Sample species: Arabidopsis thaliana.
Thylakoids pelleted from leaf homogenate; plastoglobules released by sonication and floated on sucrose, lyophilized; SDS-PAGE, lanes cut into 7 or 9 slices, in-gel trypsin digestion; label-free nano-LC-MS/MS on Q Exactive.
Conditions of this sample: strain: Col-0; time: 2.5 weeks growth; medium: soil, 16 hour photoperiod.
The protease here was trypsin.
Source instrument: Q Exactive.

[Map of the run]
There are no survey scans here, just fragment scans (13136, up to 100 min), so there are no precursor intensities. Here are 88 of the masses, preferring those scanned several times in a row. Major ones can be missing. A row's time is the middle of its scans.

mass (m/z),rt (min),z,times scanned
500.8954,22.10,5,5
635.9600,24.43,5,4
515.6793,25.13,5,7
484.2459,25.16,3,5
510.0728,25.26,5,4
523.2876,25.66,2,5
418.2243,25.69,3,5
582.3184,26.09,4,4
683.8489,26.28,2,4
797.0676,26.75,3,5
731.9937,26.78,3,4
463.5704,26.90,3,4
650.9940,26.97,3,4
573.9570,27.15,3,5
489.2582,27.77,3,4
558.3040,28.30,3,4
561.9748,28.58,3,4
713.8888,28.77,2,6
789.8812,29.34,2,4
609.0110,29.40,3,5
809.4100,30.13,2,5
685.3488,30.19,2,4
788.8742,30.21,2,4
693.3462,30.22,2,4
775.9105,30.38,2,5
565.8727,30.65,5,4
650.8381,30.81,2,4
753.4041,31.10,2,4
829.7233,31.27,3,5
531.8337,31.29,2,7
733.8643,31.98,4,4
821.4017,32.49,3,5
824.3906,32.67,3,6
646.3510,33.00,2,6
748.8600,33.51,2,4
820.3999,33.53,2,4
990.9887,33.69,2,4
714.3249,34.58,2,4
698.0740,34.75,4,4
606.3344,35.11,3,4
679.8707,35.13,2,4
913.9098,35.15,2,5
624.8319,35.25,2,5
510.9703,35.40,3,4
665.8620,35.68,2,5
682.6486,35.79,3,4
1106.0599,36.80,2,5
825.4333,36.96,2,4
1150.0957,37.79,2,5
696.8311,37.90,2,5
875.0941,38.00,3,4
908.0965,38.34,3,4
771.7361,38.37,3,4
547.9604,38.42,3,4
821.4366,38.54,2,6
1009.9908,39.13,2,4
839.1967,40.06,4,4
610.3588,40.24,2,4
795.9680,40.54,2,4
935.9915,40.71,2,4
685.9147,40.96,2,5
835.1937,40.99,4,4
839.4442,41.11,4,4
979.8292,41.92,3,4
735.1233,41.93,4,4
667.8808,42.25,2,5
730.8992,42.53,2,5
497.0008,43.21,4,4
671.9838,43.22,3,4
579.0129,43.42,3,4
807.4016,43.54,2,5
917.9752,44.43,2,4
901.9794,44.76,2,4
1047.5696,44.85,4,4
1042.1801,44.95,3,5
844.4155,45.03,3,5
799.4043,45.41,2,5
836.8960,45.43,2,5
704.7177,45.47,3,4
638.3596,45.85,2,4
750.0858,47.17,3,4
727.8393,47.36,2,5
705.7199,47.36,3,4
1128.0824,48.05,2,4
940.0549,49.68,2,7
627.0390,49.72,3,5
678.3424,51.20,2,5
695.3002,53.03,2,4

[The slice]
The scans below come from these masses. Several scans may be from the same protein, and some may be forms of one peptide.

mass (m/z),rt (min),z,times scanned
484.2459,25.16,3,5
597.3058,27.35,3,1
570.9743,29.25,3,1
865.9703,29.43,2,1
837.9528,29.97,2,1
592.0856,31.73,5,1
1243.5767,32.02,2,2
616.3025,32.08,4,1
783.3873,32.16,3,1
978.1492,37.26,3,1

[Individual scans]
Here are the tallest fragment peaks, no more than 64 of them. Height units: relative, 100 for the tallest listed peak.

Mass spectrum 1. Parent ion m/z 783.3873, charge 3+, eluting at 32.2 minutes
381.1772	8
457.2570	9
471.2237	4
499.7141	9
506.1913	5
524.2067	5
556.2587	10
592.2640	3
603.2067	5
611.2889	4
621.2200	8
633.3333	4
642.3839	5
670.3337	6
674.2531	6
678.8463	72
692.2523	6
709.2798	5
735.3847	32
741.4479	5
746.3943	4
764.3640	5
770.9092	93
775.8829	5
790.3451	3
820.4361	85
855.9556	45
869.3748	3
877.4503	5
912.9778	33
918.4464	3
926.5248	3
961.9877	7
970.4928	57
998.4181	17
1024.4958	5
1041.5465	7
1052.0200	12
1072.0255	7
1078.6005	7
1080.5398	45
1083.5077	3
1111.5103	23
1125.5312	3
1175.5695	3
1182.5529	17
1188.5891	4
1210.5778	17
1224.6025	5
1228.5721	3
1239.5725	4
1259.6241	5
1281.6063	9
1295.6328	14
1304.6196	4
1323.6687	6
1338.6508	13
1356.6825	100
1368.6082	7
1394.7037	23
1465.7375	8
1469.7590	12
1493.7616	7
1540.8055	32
Call: STGYDNAVALPAGGRGDEEELVK, high
Source protein: Oxygen-evolving enhancer protein 1-1, chloroplastic (PSBO1, P23321)
Peak assignments:
y6	746.3943
y8	918.4464
y11	1188.5891
y12	1259.6241
y13	1356.6825
y13²⁺	678.8463
y14	1469.7590
y14²⁺	735.3847
y15	1540.8055
y15²⁺	770.9092
y16²⁺	820.4361
y17²⁺	855.9556
y18²⁺	912.9778
y19²⁺	970.4928
y20²⁺	1052.0200
y21²⁺	1080.5398
b5	524.2067
b7	709.2798
y13-H2O	1338.6508
y13-NH3²⁺	670.3337
y19-NH3²⁺	961.9877
y21-NH3²⁺	1072.0255
b5-H2O	506.1913
b6-NH3	621.2200
b7-NH3	692.2523
b8-H2O	790.3451

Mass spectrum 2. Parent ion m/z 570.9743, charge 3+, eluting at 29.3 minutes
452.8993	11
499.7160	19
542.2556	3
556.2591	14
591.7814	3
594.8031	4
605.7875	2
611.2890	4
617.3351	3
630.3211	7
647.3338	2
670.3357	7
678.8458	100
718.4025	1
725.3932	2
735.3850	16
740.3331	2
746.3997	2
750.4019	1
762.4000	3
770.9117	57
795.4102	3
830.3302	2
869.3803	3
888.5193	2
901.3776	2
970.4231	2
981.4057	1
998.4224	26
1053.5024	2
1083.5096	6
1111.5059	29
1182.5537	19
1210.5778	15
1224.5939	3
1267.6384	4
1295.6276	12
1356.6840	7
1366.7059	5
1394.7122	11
Relative to scan 1, the neutral mass is about 637.24 Da lighter. Recurring here: that scan's y6, y13, y13²⁺, y14²⁺ and y15²⁺.
Call: AVALPAGGRGDEEELVK, fairly high
Source protein: Oxygen-evolving enhancer protein 1-1, chloroplastic (PSBO1, P23321)
Peak assignments:
y6	746.3997
y11²⁺	594.8031
y12²⁺	630.3211
y13	1356.6840
y13²⁺	678.8458
y14²⁺	735.3850
y15²⁺	770.9117
y13-NH3²⁺	670.3357
y15-NH3²⁺	762.4000

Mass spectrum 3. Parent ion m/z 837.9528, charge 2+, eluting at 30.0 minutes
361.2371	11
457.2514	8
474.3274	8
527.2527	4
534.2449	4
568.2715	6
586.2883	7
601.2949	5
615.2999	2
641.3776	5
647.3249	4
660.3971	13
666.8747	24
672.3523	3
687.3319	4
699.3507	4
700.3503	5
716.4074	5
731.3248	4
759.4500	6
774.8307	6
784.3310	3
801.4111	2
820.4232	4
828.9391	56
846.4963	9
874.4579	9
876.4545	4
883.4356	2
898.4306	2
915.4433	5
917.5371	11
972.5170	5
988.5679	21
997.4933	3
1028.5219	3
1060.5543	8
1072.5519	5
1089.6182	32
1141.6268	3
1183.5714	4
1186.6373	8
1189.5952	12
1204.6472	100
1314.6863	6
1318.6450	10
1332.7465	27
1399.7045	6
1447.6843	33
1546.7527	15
Call: ENVKN(deam)TAASVGEITLK, high
Source protein: Oxygen-evolving enhancer protein 1-1, chloroplastic (PSBO1, P23321) (or a close relative)
Peak assignments:
y4	474.3274
y6	660.3971
y7	759.4500
y8	846.4963
y9	917.5371
y10	988.5679
y11	1089.6182
y12	1204.6472
y13	1332.7465
y13²⁺	666.8747
y14²⁺	716.4074
b5	586.2883
b6	687.3319
b12²⁺	601.2949
y12-H2O	1186.6373
b5-H2O	568.2715
b9-H2O	898.4306
b10-H2O	997.4933
b12-H2O	1183.5714
b14-H2O²⁺	699.3507
precursor-H2O²⁺	828.9391

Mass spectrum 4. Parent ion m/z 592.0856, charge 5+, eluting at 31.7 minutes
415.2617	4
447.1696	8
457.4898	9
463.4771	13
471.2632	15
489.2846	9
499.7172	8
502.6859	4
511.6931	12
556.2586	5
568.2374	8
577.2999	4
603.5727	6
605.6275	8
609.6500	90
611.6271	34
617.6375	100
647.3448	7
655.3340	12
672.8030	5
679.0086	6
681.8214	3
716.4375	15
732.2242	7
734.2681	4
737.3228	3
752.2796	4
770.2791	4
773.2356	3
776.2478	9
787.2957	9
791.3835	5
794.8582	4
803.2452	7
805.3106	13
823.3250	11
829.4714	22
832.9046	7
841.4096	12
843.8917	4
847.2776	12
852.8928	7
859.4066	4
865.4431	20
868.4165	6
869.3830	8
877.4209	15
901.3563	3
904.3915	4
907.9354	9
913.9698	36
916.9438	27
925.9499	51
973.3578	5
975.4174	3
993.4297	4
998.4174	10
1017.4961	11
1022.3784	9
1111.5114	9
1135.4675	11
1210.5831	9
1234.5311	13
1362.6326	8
Call: GGSTGYDNAVALPAGGRGDEEELVKENVK with an aluminium ion in place of three protons (+23.958 Da); the site is not settled, low
Source protein: Oxygen-evolving enhancer protein 1-1, chloroplastic (PSBO1, P23321), if the peptide is right
Peak assignments:
y6	716.4375
y7²⁺	415.2617
y16²⁺	877.4209
y17²⁺	925.9499
y17³⁺	617.6375
y18³⁺	655.3340
y19³⁺	679.0086
b8	752.2796
b9	823.3250
b11	993.4297
y4-H2O	471.2632
y15-H2O²⁺	832.9046
y16-H2O²⁺	868.4165
y17-H2O²⁺	916.9438
b8-H2O	734.2681
b9-H2O	805.3106
b11-H2O	975.4174

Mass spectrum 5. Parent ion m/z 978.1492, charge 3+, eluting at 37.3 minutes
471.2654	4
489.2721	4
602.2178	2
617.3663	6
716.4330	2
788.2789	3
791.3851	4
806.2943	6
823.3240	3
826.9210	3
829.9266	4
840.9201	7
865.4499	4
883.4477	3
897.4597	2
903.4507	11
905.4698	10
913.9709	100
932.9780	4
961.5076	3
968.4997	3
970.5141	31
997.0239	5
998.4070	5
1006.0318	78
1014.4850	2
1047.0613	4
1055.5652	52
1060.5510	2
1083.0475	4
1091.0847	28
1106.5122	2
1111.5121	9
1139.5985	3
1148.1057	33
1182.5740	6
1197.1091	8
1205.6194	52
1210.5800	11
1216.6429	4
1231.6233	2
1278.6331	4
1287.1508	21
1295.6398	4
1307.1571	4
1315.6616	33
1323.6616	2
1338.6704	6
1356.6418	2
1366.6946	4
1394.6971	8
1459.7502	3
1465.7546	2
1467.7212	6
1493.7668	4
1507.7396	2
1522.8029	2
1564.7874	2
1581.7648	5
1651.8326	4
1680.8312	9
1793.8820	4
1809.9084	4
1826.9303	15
Call: GGSTGYDNAVALPAGGRGDEEELVKENVK, high
Source protein: Oxygen-evolving enhancer protein 1-1, chloroplastic (PSBO1, P23321)
Peak assignments:
y4	489.2721
y5	617.3663
y6	716.4330
y10	1216.6429
y15²⁺	829.9266
y16²⁺	865.4499
y17	1826.9303
y17²⁺	913.9709
y18²⁺	970.5141
y19²⁺	1006.0318
y20²⁺	1055.5652
y21²⁺	1091.0847
y22²⁺	1148.1057
y23²⁺	1205.6194
y24²⁺	1287.1508
y25²⁺	1315.6616
b9	823.3240
b12	1106.5122
y17-NH3	1809.9084
y18-H2O²⁺	961.5076
y19-H2O²⁺	997.0239
y20-NH3²⁺	1047.0613
y22-NH3²⁺	1139.5985
y23-NH3²⁺	1197.1091
y24-NH3²⁺	1278.6331
y25-NH3²⁺	1307.1571
b9-NH3	806.2943

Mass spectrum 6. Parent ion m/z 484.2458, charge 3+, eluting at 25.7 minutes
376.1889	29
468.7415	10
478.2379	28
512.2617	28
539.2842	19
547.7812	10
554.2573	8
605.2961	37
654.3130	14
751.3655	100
Call: QLDASGKPDSFTGK, high
Source protein: Oxygen-evolving enhancer protein 1-1, chloroplastic (PSBO1, P23321)
Peak assignments:
y5	539.2842
y6	654.3130
y7	751.3655
y7²⁺	376.1889
y9²⁺	468.7415
y10²⁺	512.2617
y11²⁺	547.7812
y12²⁺	605.2961
b6-H2O	554.2573
precursor-H2O³⁺	478.2379

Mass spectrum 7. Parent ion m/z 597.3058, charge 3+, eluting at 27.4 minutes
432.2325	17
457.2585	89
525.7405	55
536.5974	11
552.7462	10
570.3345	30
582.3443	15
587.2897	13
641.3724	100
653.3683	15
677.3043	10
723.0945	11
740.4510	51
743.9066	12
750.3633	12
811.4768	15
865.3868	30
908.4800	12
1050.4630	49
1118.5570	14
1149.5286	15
Call: GR(me)GGSTGYDNAVALPAGGR, very low
Source protein: Oxygen-evolving enhancer protein 1-1, chloroplastic (PSBO1, P23321) (or a close relative), if the peptide is right
Peak assignments:
y5	457.2585
y6	570.3345
y7	641.3724
y8	740.4510
y9	811.4768
b7	587.2897
b8	750.3633
b9	865.3868
b11	1050.4630
b11²⁺	525.7405
b12	1149.5286
y10-NH3	908.4800

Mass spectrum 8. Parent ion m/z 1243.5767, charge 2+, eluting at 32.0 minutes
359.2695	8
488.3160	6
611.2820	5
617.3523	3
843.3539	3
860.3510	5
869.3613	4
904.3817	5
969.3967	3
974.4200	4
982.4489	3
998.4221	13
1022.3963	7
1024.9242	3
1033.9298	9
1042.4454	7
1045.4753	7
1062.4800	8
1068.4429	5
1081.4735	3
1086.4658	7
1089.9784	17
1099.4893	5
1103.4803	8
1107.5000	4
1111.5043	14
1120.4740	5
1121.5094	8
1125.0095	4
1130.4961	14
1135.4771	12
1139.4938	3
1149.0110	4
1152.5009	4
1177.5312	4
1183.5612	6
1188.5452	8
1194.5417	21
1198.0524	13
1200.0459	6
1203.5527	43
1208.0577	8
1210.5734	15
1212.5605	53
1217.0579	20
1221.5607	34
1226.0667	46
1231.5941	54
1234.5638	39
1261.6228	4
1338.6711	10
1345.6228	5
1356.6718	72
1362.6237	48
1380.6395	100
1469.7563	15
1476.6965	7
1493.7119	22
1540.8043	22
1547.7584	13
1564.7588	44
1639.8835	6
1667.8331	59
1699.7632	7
Call: GGSTGYDNAVALPAGGRGDEEELVK with an aluminium ion in place of three protons (+23.958 Da) (unlocalised), low
Source protein: Oxygen-evolving enhancer protein 1-1, chloroplastic (PSBO1, P23321), if the peptide is right
Peak assignments:
y3	359.2695
y4	488.3160
y5	617.3523
y11	1212.5605
y13	1380.6395
y14	1493.7119
y15	1564.7588
b13	1203.5527
y9-NH3	1081.4735
y11-H2O	1194.5417
y13-H2O	1362.6237
y14-NH3	1476.6965
y15-NH3	1547.7584
y23-H2O²⁺	1177.5312
b10-H2O	904.3817
precursor-H2O²⁺	1234.5638

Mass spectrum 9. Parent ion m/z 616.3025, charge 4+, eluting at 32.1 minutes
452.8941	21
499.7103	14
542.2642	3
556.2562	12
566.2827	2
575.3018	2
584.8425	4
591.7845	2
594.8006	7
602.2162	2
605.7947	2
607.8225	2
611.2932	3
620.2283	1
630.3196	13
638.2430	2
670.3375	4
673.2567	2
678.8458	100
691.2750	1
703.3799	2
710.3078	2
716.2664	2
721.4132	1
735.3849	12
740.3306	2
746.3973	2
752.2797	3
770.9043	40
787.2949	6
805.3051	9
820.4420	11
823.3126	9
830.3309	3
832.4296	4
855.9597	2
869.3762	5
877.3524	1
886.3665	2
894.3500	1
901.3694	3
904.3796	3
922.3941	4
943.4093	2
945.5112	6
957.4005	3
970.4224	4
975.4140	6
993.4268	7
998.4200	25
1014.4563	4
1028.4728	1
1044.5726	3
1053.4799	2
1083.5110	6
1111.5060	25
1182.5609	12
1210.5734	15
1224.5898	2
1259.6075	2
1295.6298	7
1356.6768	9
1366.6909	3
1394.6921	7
Against scan 1, the neutral mass is about 114.04 Da heavier. The peaks in common include scan 1's y6, y12, y13, y13²⁺, y14²⁺, y15²⁺, y16²⁺ and y17²⁺. Moved by the same mass: scan 1's b5 to 638.2430 (b7 here), b7 to 823.3126 (b9 here).
Call: GGSTGYDNAVALPAGGRGDEEELVK, fairly high
Source protein: Oxygen-evolving enhancer protein 1-1, chloroplastic (PSBO1, P23321)
Peak assignments:
y6	746.3973
y10²⁺	566.2827
y11²⁺	594.8006
y12	1259.6075
y12²⁺	630.3196
y13	1356.6768
y13²⁺	678.8458
y13³⁺	452.8941
y14²⁺	735.3849
y15²⁺	770.9043
y16²⁺	820.4420
y17²⁺	855.9597
b7	638.2430
b8	752.2797
b9	823.3126
b10	922.3941
b11	993.4268
y13-NH3²⁺	670.3375
b7-H2O	620.2283
b9-H2O	805.3051
b10-H2O	904.3796
b11-H2O	975.4140

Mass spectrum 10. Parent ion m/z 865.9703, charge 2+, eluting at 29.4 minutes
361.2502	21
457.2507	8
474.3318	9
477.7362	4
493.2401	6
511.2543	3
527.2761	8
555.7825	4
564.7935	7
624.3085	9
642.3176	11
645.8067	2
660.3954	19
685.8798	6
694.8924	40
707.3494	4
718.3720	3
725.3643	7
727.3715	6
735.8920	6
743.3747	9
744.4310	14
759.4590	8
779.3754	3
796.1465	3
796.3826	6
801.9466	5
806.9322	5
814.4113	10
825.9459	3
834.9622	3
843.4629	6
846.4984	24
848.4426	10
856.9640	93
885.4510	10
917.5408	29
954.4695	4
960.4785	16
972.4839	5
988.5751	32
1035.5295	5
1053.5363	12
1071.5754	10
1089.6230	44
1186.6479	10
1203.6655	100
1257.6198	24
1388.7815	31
Relative to scan 3, this peptide measures about 56.03 Da heavier. Shared peaks include that scan's y4, y6, y7, y8, y9, y10 and y11. Moved by the same mass, divided by the ion's charge: scan 3's b5 to 642.3176, b6 to 743.3747, y13 to 1388.7815, y13²⁺ to 694.8924, y14²⁺ to 744.4310.
Call: ENVK(cam)NTAASVGEITLK, medium
Source protein: Oxygen-evolving enhancer protein 1-1, chloroplastic (PSBO1, P23321) (or a close relative), if the peptide is right
Peak assignments:
y3	361.2502
y4	474.3318
y6	660.3954
y7	759.4590
y8	846.4984
y9	917.5408
y10	988.5751
y11	1089.6230
y12	1203.6655
y13	1388.7815
y13²⁺	694.8924
y14²⁺	744.4310
b5	642.3176
b6	743.3747
b7	814.4113
b8	885.4510
b9	972.4839
b11²⁺	564.7935
b12	1257.6198
y12-NH3	1186.6479
b4-NH3	511.2543
b5-H2O	624.3085
b6-H2O	725.3643
b9-H2O	954.4695
b9-H2O²⁺	477.7362
b10-H2O	1053.5363
b10-H2O²⁺	527.2761
b11-H2O²⁺	555.7825
b14-H2O²⁺	727.3715
precursor-H2O²⁺	856.9640

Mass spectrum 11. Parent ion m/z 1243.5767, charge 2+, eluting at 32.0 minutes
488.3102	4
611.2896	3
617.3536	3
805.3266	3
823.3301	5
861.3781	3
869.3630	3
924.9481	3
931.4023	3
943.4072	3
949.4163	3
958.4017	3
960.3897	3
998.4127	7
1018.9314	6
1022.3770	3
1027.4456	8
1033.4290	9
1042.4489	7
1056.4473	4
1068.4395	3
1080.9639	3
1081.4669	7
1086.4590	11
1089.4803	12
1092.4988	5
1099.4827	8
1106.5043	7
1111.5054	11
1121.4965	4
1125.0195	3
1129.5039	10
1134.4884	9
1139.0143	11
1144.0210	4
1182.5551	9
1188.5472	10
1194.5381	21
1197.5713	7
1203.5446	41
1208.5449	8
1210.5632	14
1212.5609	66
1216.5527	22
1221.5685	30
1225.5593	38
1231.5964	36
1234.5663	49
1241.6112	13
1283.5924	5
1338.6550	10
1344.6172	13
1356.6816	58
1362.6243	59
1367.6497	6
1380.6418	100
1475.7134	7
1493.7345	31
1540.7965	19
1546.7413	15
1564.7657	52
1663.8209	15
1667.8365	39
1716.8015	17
Call: GGSTGYDNAVALPAGGRGDEEELVK, carrying an aluminium ion in place of three protons (+23.958 Da) at an undetermined site, low
Source protein: Oxygen-evolving enhancer protein 1-1, chloroplastic (PSBO1, P23321), if the peptide is right
Peak assignments:
y4	488.3102
y5	617.3536
y11	1212.5609
y12	1283.5924
y13	1380.6418
y14	1493.7345
y15	1564.7657
y16	1663.8209
y18²⁺	924.9481
y21²⁺	1092.4988
b9	823.3301
b12	1106.5043
b13	1203.5446
b19	1716.8015
y9-NH3	1081.4669
y11-H2O	1194.5381
y13-H2O	1362.6243
y14-H2O	1475.7134
y15-H2O	1546.7413
b9-H2O	805.3266
b12-NH3	1089.4803
precursor-H2O²⁺	1234.5663

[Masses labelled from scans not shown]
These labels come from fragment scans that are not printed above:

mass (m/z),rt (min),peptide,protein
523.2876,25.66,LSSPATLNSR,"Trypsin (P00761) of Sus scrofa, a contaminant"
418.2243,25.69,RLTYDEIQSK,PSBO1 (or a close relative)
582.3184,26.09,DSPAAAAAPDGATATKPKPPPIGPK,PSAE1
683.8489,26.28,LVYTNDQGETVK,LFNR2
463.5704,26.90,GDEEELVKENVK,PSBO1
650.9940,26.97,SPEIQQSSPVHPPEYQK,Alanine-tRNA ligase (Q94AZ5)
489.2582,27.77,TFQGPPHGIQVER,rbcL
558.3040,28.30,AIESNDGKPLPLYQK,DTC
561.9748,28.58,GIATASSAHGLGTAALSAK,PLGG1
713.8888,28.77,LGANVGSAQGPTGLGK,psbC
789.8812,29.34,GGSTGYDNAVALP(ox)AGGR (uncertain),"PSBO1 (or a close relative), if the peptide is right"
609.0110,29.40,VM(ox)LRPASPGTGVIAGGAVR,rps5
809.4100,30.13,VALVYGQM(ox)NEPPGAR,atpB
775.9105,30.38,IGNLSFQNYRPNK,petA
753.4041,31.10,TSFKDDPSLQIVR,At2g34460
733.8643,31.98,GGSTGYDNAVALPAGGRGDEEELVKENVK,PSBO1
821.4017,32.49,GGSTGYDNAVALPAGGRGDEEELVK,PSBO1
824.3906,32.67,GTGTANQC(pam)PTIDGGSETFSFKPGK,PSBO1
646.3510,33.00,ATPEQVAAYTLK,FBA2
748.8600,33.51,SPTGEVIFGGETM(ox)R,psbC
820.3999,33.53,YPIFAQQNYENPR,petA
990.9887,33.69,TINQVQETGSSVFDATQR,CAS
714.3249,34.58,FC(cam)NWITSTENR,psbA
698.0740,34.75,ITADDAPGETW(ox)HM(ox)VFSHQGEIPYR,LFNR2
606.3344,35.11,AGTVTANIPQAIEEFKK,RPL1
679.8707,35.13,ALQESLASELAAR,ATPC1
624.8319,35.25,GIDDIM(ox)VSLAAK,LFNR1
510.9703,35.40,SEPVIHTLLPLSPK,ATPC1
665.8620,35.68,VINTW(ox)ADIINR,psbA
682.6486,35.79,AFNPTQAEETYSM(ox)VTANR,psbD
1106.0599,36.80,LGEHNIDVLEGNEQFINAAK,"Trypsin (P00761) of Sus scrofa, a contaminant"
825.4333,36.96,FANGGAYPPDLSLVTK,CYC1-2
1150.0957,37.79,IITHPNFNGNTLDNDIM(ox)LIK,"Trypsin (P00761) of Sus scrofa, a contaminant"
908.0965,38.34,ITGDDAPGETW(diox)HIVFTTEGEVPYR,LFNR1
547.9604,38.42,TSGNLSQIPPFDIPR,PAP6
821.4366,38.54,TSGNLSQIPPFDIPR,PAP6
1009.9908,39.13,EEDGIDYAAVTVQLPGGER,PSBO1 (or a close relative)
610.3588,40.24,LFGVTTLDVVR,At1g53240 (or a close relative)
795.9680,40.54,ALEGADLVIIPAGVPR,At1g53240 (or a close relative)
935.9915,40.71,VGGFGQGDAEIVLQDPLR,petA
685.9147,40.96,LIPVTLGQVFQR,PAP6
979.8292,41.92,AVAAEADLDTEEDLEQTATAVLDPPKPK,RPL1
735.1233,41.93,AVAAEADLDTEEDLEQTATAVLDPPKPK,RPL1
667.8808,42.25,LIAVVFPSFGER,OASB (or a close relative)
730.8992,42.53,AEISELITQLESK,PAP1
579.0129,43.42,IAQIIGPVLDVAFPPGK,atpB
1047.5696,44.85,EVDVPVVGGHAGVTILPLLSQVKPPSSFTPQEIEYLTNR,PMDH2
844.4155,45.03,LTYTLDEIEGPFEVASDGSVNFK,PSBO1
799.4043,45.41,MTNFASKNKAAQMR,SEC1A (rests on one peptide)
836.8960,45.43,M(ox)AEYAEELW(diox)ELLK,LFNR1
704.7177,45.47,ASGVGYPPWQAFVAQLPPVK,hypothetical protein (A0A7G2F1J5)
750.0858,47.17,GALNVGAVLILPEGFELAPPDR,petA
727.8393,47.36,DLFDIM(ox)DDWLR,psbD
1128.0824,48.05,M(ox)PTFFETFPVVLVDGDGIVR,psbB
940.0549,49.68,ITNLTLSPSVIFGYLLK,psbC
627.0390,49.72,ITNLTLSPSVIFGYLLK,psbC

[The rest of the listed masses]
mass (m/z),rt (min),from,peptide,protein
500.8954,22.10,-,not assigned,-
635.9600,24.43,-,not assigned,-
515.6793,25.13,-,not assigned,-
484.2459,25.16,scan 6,QLDASGKPDSFTGK,PSBO1
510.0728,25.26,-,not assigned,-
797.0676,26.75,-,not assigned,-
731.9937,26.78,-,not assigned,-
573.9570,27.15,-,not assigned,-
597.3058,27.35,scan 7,GR(me)GGSTGYDNAVALPAGGR (only a guess),"PSBO1 (or a close relative), if the peptide is right"
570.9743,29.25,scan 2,AVALPAGGRGDEEELVK,PSBO1
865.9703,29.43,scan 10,ENVK(cam)NTAASVGEITLK (uncertain),"PSBO1 (or a close relative), if the peptide is right"
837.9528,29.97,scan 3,ENVKN(deam)TAASVGEITLK,PSBO1 (or a close relative)
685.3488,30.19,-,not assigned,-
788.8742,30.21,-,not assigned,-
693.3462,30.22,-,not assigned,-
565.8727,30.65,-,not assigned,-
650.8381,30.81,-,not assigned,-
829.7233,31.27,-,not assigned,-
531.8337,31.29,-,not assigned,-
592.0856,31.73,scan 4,GGSTGYDNAVALPAGGRGDEEELVKENVK with an aluminium ion in place of three protons (+23.958 Da) (unlocalised) (only a guess),"PSBO1, if the peptide is right"
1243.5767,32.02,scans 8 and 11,"GGSTGYDNAVALPAGGRGDEEELVK and an aluminium ion in place of three protons (+23.958 Da), position not fixed by the fragments (only a guess)","PSBO1, if the peptide is right"
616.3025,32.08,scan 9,GGSTGYDNAVALPAGGRGDEEELVK,PSBO1
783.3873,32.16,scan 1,STGYDNAVALPAGGRGDEEELVK,PSBO1
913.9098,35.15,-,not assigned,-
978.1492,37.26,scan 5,GGSTGYDNAVALPAGGRGDEEELVKENVK,PSBO1
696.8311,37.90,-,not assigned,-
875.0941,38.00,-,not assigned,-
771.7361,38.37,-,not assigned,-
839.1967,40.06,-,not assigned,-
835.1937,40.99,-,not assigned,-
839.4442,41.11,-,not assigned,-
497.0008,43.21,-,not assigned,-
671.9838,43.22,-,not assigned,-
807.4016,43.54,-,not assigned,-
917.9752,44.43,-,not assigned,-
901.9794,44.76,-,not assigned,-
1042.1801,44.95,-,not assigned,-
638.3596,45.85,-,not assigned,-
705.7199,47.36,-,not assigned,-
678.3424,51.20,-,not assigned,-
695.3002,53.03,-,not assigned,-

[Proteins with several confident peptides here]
- Scans 1, 2, 3, 5, 6 and 9: 6 peptides of Oxygen-evolving enhancer protein 1-1, chloroplastic (PSBO1, P23321). These scans cover residues 217-230 and 248-288 of its 332 residues. 1 of the peptides could also come from a close relative. Scans 4, 7, 8, 10 and 11 may belong here too.